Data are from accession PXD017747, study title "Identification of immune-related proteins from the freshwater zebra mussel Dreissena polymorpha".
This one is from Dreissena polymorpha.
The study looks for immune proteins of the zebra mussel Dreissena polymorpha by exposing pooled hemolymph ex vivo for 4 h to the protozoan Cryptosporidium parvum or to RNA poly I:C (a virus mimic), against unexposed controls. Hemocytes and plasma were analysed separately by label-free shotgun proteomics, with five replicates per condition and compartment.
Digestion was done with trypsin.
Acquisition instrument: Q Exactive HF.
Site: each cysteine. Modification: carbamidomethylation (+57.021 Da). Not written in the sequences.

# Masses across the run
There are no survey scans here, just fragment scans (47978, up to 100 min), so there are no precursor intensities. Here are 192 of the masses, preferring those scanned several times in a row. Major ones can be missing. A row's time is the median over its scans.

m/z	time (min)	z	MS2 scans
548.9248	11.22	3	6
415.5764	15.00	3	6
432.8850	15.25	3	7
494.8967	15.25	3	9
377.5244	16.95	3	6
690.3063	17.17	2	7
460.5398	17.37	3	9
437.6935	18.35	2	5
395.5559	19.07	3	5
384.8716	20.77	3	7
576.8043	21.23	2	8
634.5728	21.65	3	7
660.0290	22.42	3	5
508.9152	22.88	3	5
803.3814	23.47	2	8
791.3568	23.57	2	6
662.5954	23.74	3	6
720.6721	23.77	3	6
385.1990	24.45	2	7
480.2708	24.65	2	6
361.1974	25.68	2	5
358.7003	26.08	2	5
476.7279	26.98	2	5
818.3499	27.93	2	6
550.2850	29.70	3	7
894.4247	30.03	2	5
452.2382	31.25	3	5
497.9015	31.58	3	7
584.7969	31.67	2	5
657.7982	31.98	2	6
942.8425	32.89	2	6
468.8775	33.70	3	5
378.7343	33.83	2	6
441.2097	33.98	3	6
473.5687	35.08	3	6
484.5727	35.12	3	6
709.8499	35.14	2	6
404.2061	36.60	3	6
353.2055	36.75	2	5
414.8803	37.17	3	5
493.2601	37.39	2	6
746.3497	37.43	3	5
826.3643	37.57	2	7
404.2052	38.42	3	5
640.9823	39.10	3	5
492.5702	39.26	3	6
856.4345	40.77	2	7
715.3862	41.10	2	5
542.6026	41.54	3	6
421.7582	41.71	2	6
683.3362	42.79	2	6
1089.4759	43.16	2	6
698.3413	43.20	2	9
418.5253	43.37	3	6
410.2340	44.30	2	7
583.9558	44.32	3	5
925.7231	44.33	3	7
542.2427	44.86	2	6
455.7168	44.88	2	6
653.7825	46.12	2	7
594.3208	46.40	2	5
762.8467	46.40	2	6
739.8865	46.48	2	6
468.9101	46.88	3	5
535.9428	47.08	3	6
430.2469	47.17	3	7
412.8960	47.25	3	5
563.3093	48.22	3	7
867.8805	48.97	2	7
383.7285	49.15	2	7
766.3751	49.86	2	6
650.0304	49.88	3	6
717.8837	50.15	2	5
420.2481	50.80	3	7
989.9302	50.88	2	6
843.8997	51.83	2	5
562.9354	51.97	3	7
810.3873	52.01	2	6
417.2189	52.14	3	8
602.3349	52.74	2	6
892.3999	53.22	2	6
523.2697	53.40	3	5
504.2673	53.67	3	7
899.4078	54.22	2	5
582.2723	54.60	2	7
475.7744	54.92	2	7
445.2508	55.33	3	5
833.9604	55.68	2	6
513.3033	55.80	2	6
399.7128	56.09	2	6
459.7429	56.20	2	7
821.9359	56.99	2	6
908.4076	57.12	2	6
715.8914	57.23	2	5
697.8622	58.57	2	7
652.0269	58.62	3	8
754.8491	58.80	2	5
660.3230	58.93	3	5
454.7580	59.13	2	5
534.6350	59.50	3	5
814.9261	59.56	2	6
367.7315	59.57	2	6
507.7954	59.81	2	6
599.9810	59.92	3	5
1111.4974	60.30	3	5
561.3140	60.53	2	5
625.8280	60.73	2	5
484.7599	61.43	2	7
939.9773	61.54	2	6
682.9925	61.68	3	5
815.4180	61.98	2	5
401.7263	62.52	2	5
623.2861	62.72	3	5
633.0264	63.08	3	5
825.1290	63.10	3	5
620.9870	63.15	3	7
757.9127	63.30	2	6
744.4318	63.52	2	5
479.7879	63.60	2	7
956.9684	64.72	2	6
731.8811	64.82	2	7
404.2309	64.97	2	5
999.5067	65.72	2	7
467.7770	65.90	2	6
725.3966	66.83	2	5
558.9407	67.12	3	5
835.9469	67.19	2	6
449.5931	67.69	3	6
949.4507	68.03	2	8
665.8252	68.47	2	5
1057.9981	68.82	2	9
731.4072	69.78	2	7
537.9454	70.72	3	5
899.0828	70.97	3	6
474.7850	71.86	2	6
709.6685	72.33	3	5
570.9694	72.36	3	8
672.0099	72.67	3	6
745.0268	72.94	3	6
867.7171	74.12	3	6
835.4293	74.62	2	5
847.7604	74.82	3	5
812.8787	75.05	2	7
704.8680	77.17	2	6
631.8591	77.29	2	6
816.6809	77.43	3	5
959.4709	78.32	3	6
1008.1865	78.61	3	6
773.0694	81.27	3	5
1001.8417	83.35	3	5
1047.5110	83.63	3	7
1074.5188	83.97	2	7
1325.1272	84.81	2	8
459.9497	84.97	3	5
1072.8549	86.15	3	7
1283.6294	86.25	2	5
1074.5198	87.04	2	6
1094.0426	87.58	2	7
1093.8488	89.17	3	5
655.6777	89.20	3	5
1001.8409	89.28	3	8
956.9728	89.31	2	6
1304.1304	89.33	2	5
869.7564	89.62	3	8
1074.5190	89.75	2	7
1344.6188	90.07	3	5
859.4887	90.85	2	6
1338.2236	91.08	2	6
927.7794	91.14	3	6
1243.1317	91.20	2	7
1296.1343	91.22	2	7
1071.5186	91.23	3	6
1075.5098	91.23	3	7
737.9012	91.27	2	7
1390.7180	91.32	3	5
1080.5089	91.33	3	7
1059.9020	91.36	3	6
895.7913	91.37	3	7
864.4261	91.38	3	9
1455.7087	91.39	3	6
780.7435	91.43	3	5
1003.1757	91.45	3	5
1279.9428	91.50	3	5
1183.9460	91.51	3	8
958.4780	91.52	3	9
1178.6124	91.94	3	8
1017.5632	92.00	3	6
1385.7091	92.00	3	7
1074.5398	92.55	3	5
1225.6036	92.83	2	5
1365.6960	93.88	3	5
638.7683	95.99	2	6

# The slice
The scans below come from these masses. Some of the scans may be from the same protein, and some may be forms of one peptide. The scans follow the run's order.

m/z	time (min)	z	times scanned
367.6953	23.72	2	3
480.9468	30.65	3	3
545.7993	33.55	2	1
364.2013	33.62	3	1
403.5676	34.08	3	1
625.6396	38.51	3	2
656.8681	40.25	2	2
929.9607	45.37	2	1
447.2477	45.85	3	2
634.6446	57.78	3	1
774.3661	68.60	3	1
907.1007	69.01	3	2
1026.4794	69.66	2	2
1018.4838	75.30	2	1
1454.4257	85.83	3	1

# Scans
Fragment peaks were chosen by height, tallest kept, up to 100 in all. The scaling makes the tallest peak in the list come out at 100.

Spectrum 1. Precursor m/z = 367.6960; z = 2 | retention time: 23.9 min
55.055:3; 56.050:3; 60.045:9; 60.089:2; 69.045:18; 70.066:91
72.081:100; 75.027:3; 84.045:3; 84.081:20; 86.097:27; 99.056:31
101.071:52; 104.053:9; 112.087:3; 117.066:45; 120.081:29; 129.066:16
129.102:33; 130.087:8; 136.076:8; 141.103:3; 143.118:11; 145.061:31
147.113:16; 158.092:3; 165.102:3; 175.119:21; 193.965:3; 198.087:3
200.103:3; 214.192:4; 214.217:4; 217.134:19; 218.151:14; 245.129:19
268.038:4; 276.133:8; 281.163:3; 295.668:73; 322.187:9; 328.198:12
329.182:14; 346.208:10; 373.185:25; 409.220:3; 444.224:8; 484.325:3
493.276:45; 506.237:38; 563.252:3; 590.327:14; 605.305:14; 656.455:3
Fragment annotation: y1 at 147.11, y2 at 218.15, y3 at 346.21, y4 at 493.28, y5 at 590.33, y5(2+) at 295.67, b2 at 145.06, y1-H2O at 129.10, y1-NH3 at 130.09, y3-H2O at 328.20, y3-NH3 at 329.18, a2 at 117.07, internal QA at 200.10, internal PF-CO at 217.13, internal PF at 245.13, internal FQ at 276.13, internal PFQ at 373.19, internal PFQA at 444.22, immonium S at 60.05, immonium P at 70.07, immonium Q-NH3 at 84.05, immonium K-NH3 at 84.08, immonium Q at 101.07, immonium F at 120.08
Candidates, best first:
* GSPFQAK [90%]
From: Filamin-A (DPMN_032751, A0A9D4RKE0)

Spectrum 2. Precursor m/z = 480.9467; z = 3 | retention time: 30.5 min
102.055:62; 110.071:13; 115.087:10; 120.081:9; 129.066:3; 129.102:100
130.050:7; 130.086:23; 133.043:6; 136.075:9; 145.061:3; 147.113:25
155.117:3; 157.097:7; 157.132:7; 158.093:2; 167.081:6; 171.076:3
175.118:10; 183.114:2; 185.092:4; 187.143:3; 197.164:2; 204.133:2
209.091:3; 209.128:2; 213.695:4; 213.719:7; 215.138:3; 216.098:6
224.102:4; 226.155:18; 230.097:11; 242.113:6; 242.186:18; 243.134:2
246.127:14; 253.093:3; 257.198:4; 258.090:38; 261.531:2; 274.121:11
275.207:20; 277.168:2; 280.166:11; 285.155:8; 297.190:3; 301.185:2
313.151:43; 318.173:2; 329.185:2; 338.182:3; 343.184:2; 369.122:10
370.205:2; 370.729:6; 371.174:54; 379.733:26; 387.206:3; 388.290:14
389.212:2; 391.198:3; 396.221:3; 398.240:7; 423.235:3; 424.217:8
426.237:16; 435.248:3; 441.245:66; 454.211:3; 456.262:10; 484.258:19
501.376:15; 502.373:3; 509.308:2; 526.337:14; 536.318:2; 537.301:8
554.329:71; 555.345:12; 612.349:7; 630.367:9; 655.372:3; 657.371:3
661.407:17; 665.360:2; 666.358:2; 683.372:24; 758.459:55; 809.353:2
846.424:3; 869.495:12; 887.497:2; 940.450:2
Fragment annotation: y1 at 147.11, y2 at 275.21, y3 at 388.29, y4 at 501.38, y5 at 661.41, y6 at 758.46, y6(2+) at 379.73, y7 at 887.50, y9(2+) at 536.32, b2 at 226.16, b3(2+) at 157.10, b4 at 370.21, b5 at 441.25, b6 at 554.33, b7 at 683.37, b9 at 940.45, y1-H2O at 129.10, y1-NH3 at 130.09, y2-H2O at 257.20, y7-H2O at 869.50, y7-H2O(2+) at 435.25, b2-NH3 at 209.13, b5-H2O at 423.24, b5-NH3 at 424.22, b6-NH3 at 537.30, b7-H2O at 665.36, a6 at 526.34, a7 at 655.37, internal SGA at 216.10, internal PSG-H2O at 224.10, internal PSG at 242.11, internal PSGA at 313.15, internal PCI at 371.17, internal CIL at 387.21, internal PSGAI at 426.24, internal PCIL at 484.26, internal PCILK at 612.35, immonium E at 102.06, immonium C(cam) at 133.04
Candidates, best first:
* KPSGAIEPCILKK [99%]
From: Filamin-A (DPMN_032751, A0A9D4RKE0)

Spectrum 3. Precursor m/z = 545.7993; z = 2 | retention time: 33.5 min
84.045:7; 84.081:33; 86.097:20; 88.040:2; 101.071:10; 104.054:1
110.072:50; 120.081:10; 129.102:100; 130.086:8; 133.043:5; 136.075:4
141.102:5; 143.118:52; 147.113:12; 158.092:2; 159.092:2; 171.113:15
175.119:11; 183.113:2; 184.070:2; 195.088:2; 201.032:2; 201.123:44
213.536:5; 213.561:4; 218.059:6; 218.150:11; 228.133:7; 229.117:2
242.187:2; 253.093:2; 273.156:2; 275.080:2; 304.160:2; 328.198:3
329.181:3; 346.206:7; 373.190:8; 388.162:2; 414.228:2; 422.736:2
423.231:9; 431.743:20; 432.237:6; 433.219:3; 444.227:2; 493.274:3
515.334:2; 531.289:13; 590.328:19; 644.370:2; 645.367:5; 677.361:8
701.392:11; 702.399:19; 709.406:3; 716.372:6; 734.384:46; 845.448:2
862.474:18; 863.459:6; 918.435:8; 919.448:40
Against scan 1, the neutral mass is about 356.21 Da heavier. Recurring here: that scan's y1, y2, y3, y4 and y5.
Fragment annotation: y1 at 147.11, y2 at 218.15, y3 at 346.21, y4 at 493.27, y5 at 590.33, y6 at 677.36, y7 at 734.38, y8 at 862.47, y8(2+) at 431.74, b2 at 229.12, b4 at 414.23, b7(2+) at 373.19, y1-H2O at 129.10, y1-NH3 at 130.09, y3-H2O at 328.20, y3-NH3 at 329.18, y7-H2O at 716.37, y8-NH3 at 845.45, y8-H2O(2+) at 422.74, y8-NH3(2+) at 423.23, a1 at 88.04, a2 at 201.12, internal KGS at 273.16, immonium Q-NH3 at 84.05, immonium K-NH3 at 84.08, immonium L/I at 86.10, immonium Q at 101.07, immonium F at 120.08
Candidates, best first:
* DIKGSPFQAK [99%]
From: Filamin-A (DPMN_032751, A0A9D4RKE0)
Probable co-eluting peptide: AVGCGIVQER (2+, m/z 544.78): b2 at 171.11, y1 at 175.12, b3 at 228.13, y2 at 304.16, b4 at 388.16, y4 at 531.29, y5 at 644.37, y6 at 701.39

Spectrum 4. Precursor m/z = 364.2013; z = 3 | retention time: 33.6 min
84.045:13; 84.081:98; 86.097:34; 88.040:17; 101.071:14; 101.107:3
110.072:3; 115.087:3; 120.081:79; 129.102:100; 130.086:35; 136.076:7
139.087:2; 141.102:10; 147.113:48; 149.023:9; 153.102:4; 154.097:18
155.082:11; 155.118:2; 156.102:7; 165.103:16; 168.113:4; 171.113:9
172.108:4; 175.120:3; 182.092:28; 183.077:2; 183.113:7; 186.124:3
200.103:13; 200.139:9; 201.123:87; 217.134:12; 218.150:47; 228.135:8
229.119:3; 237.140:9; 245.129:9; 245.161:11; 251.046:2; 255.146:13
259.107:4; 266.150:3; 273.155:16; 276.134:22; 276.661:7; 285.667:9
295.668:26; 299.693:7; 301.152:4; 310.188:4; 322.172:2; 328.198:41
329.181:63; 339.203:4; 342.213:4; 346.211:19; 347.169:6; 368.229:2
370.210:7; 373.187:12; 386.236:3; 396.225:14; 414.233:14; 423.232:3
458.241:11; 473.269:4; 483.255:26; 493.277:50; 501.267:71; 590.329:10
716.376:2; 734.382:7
The same neutral mass as scan 3, in a different charge state and at about the same time. The peaks in common include that scan's b2, b4, y1, y2, y3, y4, y5 and y7.
Fragment annotation: y1 at 147.11, y2 at 218.15, y3 at 346.21, y4 at 493.28, y5 at 590.33, y5(2+) at 295.67, y7 at 734.38, b2 at 229.12, b4 at 414.23, b5 at 501.27, y1-H2O at 129.10, y1-NH3 at 130.09, y2-H2O at 200.14, y3-H2O at 328.20, y3-NH3 at 329.18, y7-H2O at 716.38, y8-NH3(2+) at 423.23, b3-H2O at 339.20, b4-H2O at 396.23, b5-H2O at 483.26, a1 at 88.04, a2 at 201.12, a5 at 473.27, internal QA-CO at 172.11, internal KG at 186.12, internal QA at 200.10, internal PF-CO at 217.13, internal PF at 245.13, internal KGS-H2O at 255.15, internal KGS at 273.16, internal FQ at 276.13, internal FQA at 347.17, internal KGSP at 370.21, internal PFQ at 373.19, immonium Q-NH3 at 84.05, immonium K-NH3 at 84.08, immonium L/I at 86.10, immonium Q at 101.07, immonium K at 101.11, immonium F at 120.08
Candidates, best first:
* DIKGSPFQAK [99%]
From: Filamin-A (DPMN_032751, A0A9D4RKE0)

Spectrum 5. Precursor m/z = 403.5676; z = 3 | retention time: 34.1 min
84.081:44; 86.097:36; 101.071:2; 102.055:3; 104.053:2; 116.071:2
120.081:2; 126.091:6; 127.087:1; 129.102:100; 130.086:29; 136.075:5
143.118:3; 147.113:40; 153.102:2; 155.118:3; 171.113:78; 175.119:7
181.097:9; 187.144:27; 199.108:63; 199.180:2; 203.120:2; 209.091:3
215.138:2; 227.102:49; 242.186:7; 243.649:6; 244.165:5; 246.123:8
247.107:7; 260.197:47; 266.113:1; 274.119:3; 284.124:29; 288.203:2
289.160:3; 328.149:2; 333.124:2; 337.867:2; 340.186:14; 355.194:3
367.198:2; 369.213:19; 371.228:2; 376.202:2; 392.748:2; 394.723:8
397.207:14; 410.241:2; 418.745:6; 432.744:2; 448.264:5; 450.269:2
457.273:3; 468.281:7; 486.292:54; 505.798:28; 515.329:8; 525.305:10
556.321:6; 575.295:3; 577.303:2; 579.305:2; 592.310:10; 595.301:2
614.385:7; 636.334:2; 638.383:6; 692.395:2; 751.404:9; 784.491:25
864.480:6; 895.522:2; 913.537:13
Fragment annotation: y1 at 147.11, y2 at 260.20, y4 at 486.29, y4(2+) at 243.65, y5 at 614.39, y7 at 784.49, y7(2+) at 392.75, y8 at 913.54, y8(2+) at 457.27, y9(2+) at 505.80, y10(2+) at 556.32, b2 at 199.11, y1-H2O at 129.10, y1-NH3 at 130.09, y2-H2O at 242.19, y3-H2O at 371.23, y4-H2O at 468.28, y8-H2O at 895.52, y8-H2O(2+) at 448.26, b2-H2O at 181.10, b6-H2O at 577.30, a2 at 171.11, internal PE-H2O at 209.09, internal PE at 227.10, internal PEG-H2O at 266.11, internal PEG at 284.12, internal TPE at 328.15, internal PEI at 340.19, internal PEGL at 397.21, internal PEGLK at 525.31, immonium K-NH3 at 84.08, immonium L/I at 86.10, immonium E at 102.06
Candidates, best first:
* PTPEGLKPEIK [99%]
From: Filamin-A (DPMN_032751, A0A9D4RKE0)

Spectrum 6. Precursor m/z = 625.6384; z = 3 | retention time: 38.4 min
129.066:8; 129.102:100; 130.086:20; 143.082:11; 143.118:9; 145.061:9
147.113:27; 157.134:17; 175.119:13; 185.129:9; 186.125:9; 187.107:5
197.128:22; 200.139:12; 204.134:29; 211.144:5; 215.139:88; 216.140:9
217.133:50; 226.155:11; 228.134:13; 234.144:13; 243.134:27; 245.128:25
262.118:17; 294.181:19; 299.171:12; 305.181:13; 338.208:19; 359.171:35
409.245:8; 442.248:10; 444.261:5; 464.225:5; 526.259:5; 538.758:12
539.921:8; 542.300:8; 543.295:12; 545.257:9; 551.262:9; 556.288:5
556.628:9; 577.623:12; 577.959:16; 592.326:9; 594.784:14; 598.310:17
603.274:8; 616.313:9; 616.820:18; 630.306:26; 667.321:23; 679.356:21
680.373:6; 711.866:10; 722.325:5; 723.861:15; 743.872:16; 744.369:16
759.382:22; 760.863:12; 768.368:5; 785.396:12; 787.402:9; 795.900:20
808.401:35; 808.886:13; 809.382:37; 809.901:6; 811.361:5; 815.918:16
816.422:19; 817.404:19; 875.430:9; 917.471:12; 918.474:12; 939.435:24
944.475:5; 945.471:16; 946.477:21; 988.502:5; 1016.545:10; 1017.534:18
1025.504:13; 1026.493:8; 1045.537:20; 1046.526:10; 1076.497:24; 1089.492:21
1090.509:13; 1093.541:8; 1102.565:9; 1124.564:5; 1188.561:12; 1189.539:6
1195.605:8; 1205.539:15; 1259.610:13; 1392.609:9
Fragment annotation: y1 at 147.11, y2 at 234.14, y3 at 305.18, y4 at 442.25, y10 at 1089.49, y10(2+) at 545.26, y11 at 1188.56, y11(2+) at 594.78, y12 at 1259.61, y12(2+) at 630.31, y14(2+) at 743.87, y15(2+) at 817.40, y16(3+) at 577.62, b2 at 145.06, b6 at 616.31, y1-H2O at 129.10, y1-NH3 at 130.09, y10-CH4SO at 1025.50, y11-CH4SO at 1124.56, y12-CH4SO at 1195.61, y14-CH4SO(2+) at 711.87, y15-H2O(2+) at 808.40, y15-NH3(2+) at 808.89, b6-H2O at 598.31, y16(3+) 13C at 577.96, y14(2+) 13C at 744.37
Candidates, best first:
* GSPFNIAVGDKEM[+15.9949]AHASK [99%]
From: Filamin-A (DPMN_032751, A0A9D4RKE0)

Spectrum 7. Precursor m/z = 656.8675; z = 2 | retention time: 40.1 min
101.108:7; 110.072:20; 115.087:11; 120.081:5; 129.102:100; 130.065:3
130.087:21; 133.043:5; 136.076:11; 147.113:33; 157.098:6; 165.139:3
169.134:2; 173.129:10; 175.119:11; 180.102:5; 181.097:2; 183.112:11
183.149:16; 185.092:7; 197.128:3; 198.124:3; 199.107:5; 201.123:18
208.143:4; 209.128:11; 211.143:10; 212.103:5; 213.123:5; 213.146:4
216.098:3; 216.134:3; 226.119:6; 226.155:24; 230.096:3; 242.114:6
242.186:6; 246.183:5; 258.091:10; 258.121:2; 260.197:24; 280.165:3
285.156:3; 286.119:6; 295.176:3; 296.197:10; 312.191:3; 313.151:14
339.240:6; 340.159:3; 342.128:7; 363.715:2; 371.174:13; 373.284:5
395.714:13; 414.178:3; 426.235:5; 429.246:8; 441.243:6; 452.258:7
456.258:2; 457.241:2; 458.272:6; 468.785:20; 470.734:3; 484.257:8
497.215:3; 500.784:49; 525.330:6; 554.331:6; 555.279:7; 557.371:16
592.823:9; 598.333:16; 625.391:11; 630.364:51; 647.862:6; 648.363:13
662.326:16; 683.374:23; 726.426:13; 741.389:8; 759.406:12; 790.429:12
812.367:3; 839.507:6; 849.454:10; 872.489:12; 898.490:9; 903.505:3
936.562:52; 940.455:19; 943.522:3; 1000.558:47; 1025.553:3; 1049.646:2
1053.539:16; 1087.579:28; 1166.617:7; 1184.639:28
Compared with scan 2, the neutral mass is about 128.10 Da lighter. Recurring here: that scan's b2, b5, b6, b7, b9 and y1. Moved by the same mass: that scan's y3 to 260.20 (y2 here), y4 to 373.28 (y3 here), y6 to 630.36 (y5 here), y7 to 759.41 (y6 here).
Fragment annotation: y1 at 147.11, y2 at 260.20, y3 at 373.28, y5 at 630.36, y6 at 759.41, y7 at 872.49, y8 at 943.52, y9 at 1000.56, y9(2+) at 500.78, y10 at 1087.58, y11 at 1184.64, y11(2+) at 592.82, b2 at 226.16, b5 at 441.24, b6 at 554.33, b7 at 683.37, b9 at 940.46, b9(2+) at 470.73, b10 at 1053.54, b11 at 1166.62, y1-H2O at 129.10, y1-NH3 at 130.09, y2-H2O at 242.19, y6-H2O at 741.39, b2-H2O at 208.14, b2-NH3 at 209.13, b3-H2O at 295.18, a1 at 101.11, p-H2O(2+) at 647.86, p-NH3(2+) at 648.36, internal PS-CO at 157.10, internal PS at 185.09, internal SGA at 216.10, internal PC-CO at 230.10, internal PSG at 242.11, internal PC at 258.09, internal PSGA at 313.15, internal PCI at 371.17, internal PSGAI at 426.24, internal PCIL at 484.26, internal PSGAIE at 555.28, immonium C(cam) at 133.04
Candidates, best first:
* KPSGAIEPCILK [99%]
From: Filamin-A (DPMN_032751, A0A9D4RKE0)
Probable co-eluting peptide: VTIPLKGM[+15.9949]PVSR (2+, m/z 657.39): y1 at 175.12, b2 at 201.12, y4 at 458.27, y6 at 662.33, y7 at 790.43, y8 at 903.51

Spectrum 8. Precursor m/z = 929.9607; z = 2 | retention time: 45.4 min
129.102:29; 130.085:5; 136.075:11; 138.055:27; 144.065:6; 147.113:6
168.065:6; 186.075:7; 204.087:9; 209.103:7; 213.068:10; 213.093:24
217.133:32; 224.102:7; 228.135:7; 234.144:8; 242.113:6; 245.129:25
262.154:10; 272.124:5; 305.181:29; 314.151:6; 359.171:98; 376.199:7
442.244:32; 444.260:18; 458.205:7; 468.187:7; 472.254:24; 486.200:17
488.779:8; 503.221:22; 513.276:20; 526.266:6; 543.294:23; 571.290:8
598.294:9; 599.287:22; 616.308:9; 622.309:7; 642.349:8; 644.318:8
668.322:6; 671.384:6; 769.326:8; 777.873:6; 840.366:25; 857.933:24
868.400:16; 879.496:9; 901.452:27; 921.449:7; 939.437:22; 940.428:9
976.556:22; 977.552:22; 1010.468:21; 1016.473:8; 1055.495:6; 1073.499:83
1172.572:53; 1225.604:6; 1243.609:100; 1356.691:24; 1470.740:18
Relative to scan 6, the neutral mass is about 15.99 Da lighter. Shared peaks include scan 6's b6, y1, y2, y3 and y4. Moved by the same mass, divided by the ion's charge: that scan's y10 to 1073.50, y11 to 1172.57, y12 to 1243.61, y12(2+) to 622.31.
Fragment annotation: y1 at 147.11, y2 at 234.14, y3 at 305.18, y4 at 442.24, y5 at 513.28, y6 at 644.32, y8 at 901.45, y9 at 1016.47, y10 at 1073.50, y11 at 1172.57, y12 at 1243.61, y12(2+) at 622.31, y13 at 1356.69, y14 at 1470.74, y16(2+) at 857.93, b3 at 242.11, b5 at 503.22, b6 at 616.31, b15(2+) at 777.87, y1-H2O at 129.10, y1-NH3 at 130.09, y10-H2O at 1055.50, y12-H2O at 1225.60, b3-H2O at 224.10, b5-NH3 at 486.20, b6-H2O at 598.29, b6-NH3 at 599.29, p-NH3(2+) at 921.45, internal AH at 209.10, internal PF-CO at 217.13, internal NI at 228.14, internal PF at 245.13, internal VGD at 272.12, internal PFN at 359.17, internal PFNI at 472.25, internal PFNIA at 543.29
Candidates, best first:
* GSPFNIAVGDKEMAHASK [99%]
From: Filamin-A (DPMN_032751, A0A9D4RKE0)

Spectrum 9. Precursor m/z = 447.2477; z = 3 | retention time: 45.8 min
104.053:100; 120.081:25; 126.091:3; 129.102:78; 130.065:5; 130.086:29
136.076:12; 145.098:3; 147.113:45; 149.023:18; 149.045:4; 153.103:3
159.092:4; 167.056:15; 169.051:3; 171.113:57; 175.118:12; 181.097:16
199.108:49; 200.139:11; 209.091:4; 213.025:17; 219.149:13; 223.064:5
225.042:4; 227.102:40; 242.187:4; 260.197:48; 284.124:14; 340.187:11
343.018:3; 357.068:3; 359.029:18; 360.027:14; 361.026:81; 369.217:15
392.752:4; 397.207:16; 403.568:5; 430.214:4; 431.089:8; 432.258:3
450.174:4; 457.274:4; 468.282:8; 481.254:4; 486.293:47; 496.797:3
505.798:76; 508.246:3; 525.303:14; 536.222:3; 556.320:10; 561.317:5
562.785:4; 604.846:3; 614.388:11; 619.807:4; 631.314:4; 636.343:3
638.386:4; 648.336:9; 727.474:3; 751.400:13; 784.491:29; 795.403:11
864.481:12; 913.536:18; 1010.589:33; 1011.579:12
Relative to scan 5, the neutral mass is about 131.04 Da heavier. The peaks in common include that scan's y4, y5, y7, y7(2+), y8, y8(2+), y9(2+) and y10(2+).
Fragment annotation: y1 at 147.11, y2 at 260.20, y4 at 486.29, y5 at 614.39, y6 at 727.47, y7 at 784.49, y7(2+) at 392.75, y8 at 913.54, y8(2+) at 457.27, y9 at 1010.59, y9(2+) at 505.80, y10(2+) at 556.32, y11(2+) at 604.85, y11(3+) at 403.57, y1-H2O at 129.10, y1-NH3 at 130.09, y2-H2O at 242.19, y4-H2O at 468.28, y9-H2O(2+) at 496.80, internal PEG at 284.12, internal PEI at 340.19, internal PEGL at 397.21, internal PEGLK at 525.30, immonium M at 104.05
Candidates, best first:
* MPTPEGLKPEIK [99%]
From: Filamin-A (DPMN_032751, A0A9D4RKE0)

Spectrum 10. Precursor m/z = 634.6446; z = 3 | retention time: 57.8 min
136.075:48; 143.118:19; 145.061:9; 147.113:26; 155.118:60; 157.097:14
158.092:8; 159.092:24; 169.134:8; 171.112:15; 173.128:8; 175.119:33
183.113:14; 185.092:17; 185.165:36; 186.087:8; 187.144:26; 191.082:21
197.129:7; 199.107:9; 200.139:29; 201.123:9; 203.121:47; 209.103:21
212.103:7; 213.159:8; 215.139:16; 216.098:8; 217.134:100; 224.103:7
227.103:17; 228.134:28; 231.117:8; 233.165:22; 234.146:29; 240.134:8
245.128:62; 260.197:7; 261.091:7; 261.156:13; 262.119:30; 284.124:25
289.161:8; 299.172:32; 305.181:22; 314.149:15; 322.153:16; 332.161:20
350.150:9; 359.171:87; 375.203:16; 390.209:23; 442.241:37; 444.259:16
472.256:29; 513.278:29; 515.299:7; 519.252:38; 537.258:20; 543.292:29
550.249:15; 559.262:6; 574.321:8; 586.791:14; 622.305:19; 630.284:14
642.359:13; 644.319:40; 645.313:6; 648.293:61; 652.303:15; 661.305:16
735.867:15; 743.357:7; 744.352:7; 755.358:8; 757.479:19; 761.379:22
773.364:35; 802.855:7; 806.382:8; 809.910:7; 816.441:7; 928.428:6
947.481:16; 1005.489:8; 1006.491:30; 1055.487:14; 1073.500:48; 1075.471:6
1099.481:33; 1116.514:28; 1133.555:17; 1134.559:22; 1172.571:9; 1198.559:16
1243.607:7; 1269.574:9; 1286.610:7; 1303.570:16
Fragment annotation: no assignments
Candidates, best first: unassigned

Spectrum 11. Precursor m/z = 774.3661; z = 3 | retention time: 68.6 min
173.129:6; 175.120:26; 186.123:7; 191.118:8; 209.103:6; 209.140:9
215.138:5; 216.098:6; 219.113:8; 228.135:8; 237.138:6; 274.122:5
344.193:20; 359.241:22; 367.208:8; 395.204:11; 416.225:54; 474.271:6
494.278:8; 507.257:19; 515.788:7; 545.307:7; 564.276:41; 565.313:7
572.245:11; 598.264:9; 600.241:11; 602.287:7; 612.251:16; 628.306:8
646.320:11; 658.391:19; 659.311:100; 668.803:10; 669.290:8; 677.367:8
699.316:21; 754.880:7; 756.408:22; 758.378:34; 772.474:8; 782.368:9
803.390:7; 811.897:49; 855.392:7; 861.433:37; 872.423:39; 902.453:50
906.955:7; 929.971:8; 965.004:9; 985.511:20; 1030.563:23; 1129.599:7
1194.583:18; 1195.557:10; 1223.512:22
Fragment annotation: no assignments
Candidates, best first: not identified

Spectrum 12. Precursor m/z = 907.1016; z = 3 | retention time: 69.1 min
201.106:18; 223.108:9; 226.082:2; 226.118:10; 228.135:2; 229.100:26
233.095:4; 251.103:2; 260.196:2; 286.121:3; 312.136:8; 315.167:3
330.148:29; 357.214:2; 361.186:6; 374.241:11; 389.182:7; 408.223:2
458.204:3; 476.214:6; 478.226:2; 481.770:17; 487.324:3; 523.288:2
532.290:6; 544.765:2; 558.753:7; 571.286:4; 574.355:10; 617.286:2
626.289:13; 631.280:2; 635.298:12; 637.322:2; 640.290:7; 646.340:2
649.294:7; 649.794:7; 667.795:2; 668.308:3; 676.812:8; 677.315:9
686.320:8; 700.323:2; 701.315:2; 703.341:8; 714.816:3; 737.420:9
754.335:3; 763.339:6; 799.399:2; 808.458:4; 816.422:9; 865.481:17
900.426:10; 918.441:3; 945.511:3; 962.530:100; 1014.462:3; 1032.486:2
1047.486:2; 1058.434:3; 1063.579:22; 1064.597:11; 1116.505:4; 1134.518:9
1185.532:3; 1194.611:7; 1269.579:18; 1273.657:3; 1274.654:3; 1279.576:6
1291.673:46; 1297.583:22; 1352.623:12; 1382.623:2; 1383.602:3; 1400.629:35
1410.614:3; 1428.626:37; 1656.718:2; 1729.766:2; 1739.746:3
Fragment annotation: y2 at 260.20, y3 at 374.24, y4 at 487.32, y5 at 574.36, y6 at 737.42, y7 at 808.46, y8 at 865.48, y9 at 962.53, y9(2+) at 481.77, y10 at 1063.58, y10(2+) at 532.29, y11 at 1194.61, y12 at 1291.67, y12(2+) at 646.34, b8 at 900.43, b9 at 1047.49, b10 at 1134.52, b11 at 1297.58, b11(2+) at 649.29, b12 at 1428.63, b12(2+) at 714.82, b13(2+) at 763.34, b14 at 1656.72, y3-NH3 at 357.21, y9-NH3 at 945.51, y10-H2O(2+) at 523.29, y12-H2O at 1273.66, y12-NH3 at 1274.65, y13-NH3(2+) at 703.34, b2-H2O at 226.08, b10-H2O at 1116.51, b10-H2O(2+) at 558.75, b11-H2O at 1279.58, b11-H2O(2+) at 640.29, b12-H2O at 1410.61, b15-H2O at 1739.75, a11 at 1269.58, a12 at 1400.63, internal MP-CO at 201.11, internal SY-CO at 223.11, internal PGA at 226.12, internal IN at 228.14, internal MP at 229.10, internal MT at 233.10, internal SY at 251.10, internal PMT-H2O at 312.14, internal SIN at 315.17, internal PMT at 330.15, internal PGAY at 389.18, internal PGAYS at 476.21, b11(2+) 13C at 649.79
Candidates, best first:
* ENKGDRAEFSYMPMTPGAYSINIK [99%]
From: Filamin-A (DPMN_032751, A0A9D4RKE0)

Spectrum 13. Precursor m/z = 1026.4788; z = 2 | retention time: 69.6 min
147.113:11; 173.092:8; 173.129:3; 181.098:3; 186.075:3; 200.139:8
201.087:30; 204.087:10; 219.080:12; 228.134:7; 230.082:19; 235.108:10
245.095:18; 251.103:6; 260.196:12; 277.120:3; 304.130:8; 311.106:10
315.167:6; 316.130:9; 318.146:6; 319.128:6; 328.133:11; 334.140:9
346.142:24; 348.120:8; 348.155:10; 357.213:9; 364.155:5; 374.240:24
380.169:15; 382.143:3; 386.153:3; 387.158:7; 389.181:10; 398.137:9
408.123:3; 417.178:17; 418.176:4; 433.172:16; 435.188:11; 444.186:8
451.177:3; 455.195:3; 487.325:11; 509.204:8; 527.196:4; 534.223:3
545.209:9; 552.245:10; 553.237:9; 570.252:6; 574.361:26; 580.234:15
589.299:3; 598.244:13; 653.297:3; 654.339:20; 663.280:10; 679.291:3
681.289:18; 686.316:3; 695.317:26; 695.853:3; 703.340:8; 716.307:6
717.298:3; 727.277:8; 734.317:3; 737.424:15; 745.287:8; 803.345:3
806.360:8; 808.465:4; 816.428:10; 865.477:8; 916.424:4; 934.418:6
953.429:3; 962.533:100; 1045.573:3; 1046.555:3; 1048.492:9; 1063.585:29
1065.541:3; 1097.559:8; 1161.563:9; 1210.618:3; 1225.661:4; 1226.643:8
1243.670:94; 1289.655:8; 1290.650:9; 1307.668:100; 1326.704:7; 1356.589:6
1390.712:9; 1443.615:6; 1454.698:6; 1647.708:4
Relative to scan 12, the neutral mass is about 667.34 Da lighter. Recurring here: scan 12's y3, y4, y5, y6, y7, y8, y9 and y10.
Fragment annotation: y1 at 147.11, y2 at 260.20, y3 at 374.24, y4 at 487.33, y5 at 574.36, y6 at 737.42, y7 at 808.47, y8 at 865.48, y9 at 962.53, y10 at 1063.59, y11 at 1210.62, y12 at 1307.67, y12(2+) at 654.34, y13 at 1454.70, b2 at 201.09, b3 at 348.16, b4 at 435.19, b5 at 598.24, b6 at 745.29, y3-NH3 at 357.21, y10-H2O at 1045.57, y10-NH3 at 1046.56, y12-CH4SO at 1243.67, y12-H2O at 1289.66, y12-NH3 at 1290.65, y13-CH4SO at 1390.71, b4-H2O at 417.18, b5-H2O at 580.23, b6-CH4SO at 681.29, b6-H2O at 727.28, a2 at 173.09, internal IN-CO at 200.14, internal IN at 228.13, internal FS at 235.11, internal M[+15.9949]P at 245.10, internal SY at 251.10, internal EF at 277.12, internal YM[+15.9949] at 311.11, internal SIN at 315.17, internal PM[+15.9949]T-H2O at 328.13, internal PM[+15.9949]T at 346.14, internal PGAY at 389.18, internal SYM[+15.9949] at 398.14, internal FSYM[+15.9949] at 545.21, internal PGAYSI at 589.30
Candidates, best first:
* AEFSYM[+15.9949]PM[+15.9949]TPGAYSINIK [99%]
From: Filamin-A (DPMN_032751, A0A9D4RKE0)

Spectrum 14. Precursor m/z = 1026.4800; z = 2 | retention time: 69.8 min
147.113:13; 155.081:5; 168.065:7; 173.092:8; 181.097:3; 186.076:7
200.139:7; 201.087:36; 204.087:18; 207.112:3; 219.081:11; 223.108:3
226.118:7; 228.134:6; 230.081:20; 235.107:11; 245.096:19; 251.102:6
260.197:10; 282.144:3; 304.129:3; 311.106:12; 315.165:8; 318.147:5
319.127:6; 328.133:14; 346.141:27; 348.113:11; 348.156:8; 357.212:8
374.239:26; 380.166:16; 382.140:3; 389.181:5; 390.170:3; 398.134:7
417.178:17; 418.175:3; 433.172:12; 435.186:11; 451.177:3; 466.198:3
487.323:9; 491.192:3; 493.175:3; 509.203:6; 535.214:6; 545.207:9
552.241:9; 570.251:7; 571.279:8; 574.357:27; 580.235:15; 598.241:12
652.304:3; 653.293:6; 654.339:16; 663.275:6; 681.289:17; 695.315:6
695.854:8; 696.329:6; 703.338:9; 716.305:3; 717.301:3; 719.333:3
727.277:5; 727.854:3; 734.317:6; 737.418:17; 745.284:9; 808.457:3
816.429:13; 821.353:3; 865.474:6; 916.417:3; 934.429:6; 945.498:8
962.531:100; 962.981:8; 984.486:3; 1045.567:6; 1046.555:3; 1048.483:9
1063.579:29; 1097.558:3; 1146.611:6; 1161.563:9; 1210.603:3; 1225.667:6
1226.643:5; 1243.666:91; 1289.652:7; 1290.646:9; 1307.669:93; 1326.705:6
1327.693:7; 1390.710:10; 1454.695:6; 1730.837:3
Same precursor as scan 13 and at about the same time. Recurring here: that scan's y7, y8, y9, y10, y11, y12, y12(2+) and y13.
Fragment annotation: y1 at 147.11, y2 at 260.20, y3 at 374.24, y4 at 487.32, y5 at 574.36, y6 at 737.42, y7 at 808.46, y8 at 865.47, y9 at 962.53, y10 at 1063.58, y11 at 1210.60, y12 at 1307.67, y12(2+) at 654.34, y13 at 1454.70, y13(2+) at 727.85, b2 at 201.09, b3 at 348.16, b4 at 435.19, b6 at 745.28, y3-NH3 at 357.21, y9-NH3 at 945.50, y10-H2O at 1045.57, y10-NH3 at 1046.56, y11-CH4SO at 1146.61, y12-CH4SO at 1243.67, y12-H2O at 1289.65, y12-NH3 at 1290.65, y13-CH4SO at 1390.71, y13-CH4SO(2+) at 695.85, y13-NH3(2+) at 719.33, b4-H2O at 417.18, b5-H2O at 580.24, b6-CH4SO at 681.29, b6-H2O at 727.28, a2 at 173.09, internal PG at 155.08, internal IN-CO at 200.14, internal FS-CO at 207.11, internal SY-CO at 223.11, internal PGA at 226.12, internal IN at 228.13, internal FS at 235.11, internal M[+15.9949]P at 245.10, internal SY at 251.10, internal YM[+15.9949] at 311.11, internal SIN at 315.17, internal PM[+15.9949]T-H2O at 328.13, internal PM[+15.9949]T at 346.14, internal PGAY at 389.18, internal M[+15.9949]PM[+15.9949]T at 493.18, internal FSYM[+15.9949] at 545.21
Candidates, best first:
* AEFSYM[+15.9949]PM[+15.9949]TPGAYSINIK [99%]
From: Filamin-A (DPMN_032751, A0A9D4RKE0)

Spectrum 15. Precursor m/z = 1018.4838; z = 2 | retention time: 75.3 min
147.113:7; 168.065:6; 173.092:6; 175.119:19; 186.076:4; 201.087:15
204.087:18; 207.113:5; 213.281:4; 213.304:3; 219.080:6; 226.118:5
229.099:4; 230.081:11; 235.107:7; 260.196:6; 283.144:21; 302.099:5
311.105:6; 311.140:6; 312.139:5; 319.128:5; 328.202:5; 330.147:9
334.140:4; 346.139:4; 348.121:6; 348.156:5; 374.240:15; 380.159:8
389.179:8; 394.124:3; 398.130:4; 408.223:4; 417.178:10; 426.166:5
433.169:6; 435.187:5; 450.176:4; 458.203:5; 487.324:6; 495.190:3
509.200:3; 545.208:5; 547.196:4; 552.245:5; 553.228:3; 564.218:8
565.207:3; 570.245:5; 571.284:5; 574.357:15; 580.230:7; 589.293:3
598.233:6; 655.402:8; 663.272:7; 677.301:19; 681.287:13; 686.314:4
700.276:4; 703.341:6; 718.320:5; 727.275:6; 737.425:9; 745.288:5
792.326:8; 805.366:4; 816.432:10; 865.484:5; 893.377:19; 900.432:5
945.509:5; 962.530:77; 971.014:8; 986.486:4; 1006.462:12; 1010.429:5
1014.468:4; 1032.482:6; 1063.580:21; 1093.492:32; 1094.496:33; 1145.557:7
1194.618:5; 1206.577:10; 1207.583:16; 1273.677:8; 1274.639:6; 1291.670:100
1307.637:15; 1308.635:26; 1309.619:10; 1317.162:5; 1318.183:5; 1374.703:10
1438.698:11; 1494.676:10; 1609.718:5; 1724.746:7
Against scan 13, this peptide measures about 15.99 Da lighter. Shared peaks include that scan's y2, y3, y4, y5, y6, y8, y9 and y10. Shifted by that mass: scan 13's y11 to 1194.62, y12 to 1291.67, y13 to 1438.70.
Fragment annotation: y1 at 147.11, y2 at 260.20, y3 at 374.24, y4 at 487.32, y5 at 574.36, y6 at 737.43, y8 at 865.48, y9 at 962.53, y10 at 1063.58, y11 at 1194.62, y12 at 1291.67, y13 at 1438.70, b2 at 201.09, b3 at 348.16, b4 at 435.19, b6 at 745.29, y9-NH3 at 945.51, y12-NH3 at 1274.64, y13-CH4SO at 1374.70, b3-H2O at 330.15, b4-H2O at 417.18, b6-CH4SO at 681.29, b6-H2O at 727.28, b9-CH4SO at 1010.43, a2 at 173.09, p-CH4SO(2+) at 986.49, internal PGA at 226.12, internal PGAY at 389.18, internal SYM[+15.9949]P at 495.19, internal FSYM[+15.9949] at 545.21
Candidates, best first:
* AEFSYM[+15.9949]PMTPGAYSINIK [99%]
From: Filamin-A (DPMN_032751, A0A9D4RKE0)

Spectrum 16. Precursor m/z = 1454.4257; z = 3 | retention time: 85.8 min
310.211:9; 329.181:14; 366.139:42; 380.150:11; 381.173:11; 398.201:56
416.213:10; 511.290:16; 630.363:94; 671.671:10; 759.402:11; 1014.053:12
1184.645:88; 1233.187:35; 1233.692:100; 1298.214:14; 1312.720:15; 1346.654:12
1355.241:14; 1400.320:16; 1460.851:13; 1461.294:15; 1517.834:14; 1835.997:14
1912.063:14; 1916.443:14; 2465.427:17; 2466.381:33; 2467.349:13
Fragment annotation: y5 at 630.36, y6 at 759.40, y11 at 1184.65, y12 at 1312.72, y18 at 1912.06, y19(2+) at 1014.05, y23(2+) at 1233.19, y27(2+) at 1461.29, y28(2+) at 1517.83, y35(2+) at 1916.44, b3 at 329.18, b4 at 416.21, b4-H2O at 398.20, b5-H2O at 511.29, y23(2+) 13C at 1233.69
Candidates, best first:
* SQISISNCSDYALN[+0.9840]VLEPEIVDLTGSLKKPSGAIEPCILK picked at isotope +1 [80%]
* SQISISNCSDYALNVLEPEIVDLTGSLKKPSGAIEPCILK picked at isotope +2 [10%]
From: Filamin-A (DPMN_032751, A0A9D4RKE0)

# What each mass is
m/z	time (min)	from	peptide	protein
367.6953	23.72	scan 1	GSPFQAK	Filamin-A (A0A9D4RKE0)
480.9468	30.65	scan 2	KPSGAIEPCILKK	Filamin-A (A0A9D4RKE0)
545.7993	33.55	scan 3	DIKGSPFQAK	Filamin-A (A0A9D4RKE0)
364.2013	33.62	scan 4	DIKGSPFQAK	Filamin-A (A0A9D4RKE0)
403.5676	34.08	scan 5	PTPEGLKPEIK	Filamin-A (A0A9D4RKE0)
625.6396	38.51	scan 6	GSPFNIAVGDKEM[+15.9949]AHASK	Filamin-A (A0A9D4RKE0)
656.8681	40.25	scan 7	KPSGAIEPCILK	Filamin-A (A0A9D4RKE0)
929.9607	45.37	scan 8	GSPFNIAVGDKEMAHASK	Filamin-A (A0A9D4RKE0)
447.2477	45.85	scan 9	MPTPEGLKPEIK	Filamin-A (A0A9D4RKE0)
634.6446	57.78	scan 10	not assigned	-
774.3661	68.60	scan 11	not assigned	-
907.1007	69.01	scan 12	ENKGDRAEFSYMPMTPGAYSINIK	Filamin-A (A0A9D4RKE0)
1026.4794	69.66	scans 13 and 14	AEFSYM[+15.9949]PM[+15.9949]TPGAYSINIK	Filamin-A (A0A9D4RKE0)
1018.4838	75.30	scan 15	AEFSYM[+15.9949]PMTPGAYSINIK	Filamin-A (A0A9D4RKE0)
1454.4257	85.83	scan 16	SQISISNCSDYALN[+0.9840]VLEPEIVDLTGSLKKPSGAIEPCILK picked at isotope +1 (uncertain)	Filamin-A (A0A9D4RKE0)

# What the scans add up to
- Scans 1, 2, 3, 4, 5, 6, 7, 8, 9, 12, 13, 14, 15 and 16: 10 peptides of Filamin-A (DPMN_032751, A0A9D4RKE0). These scans cover residues 18-29, 121-144, 149-158, 167-207 and 240-257 of its 916 residues.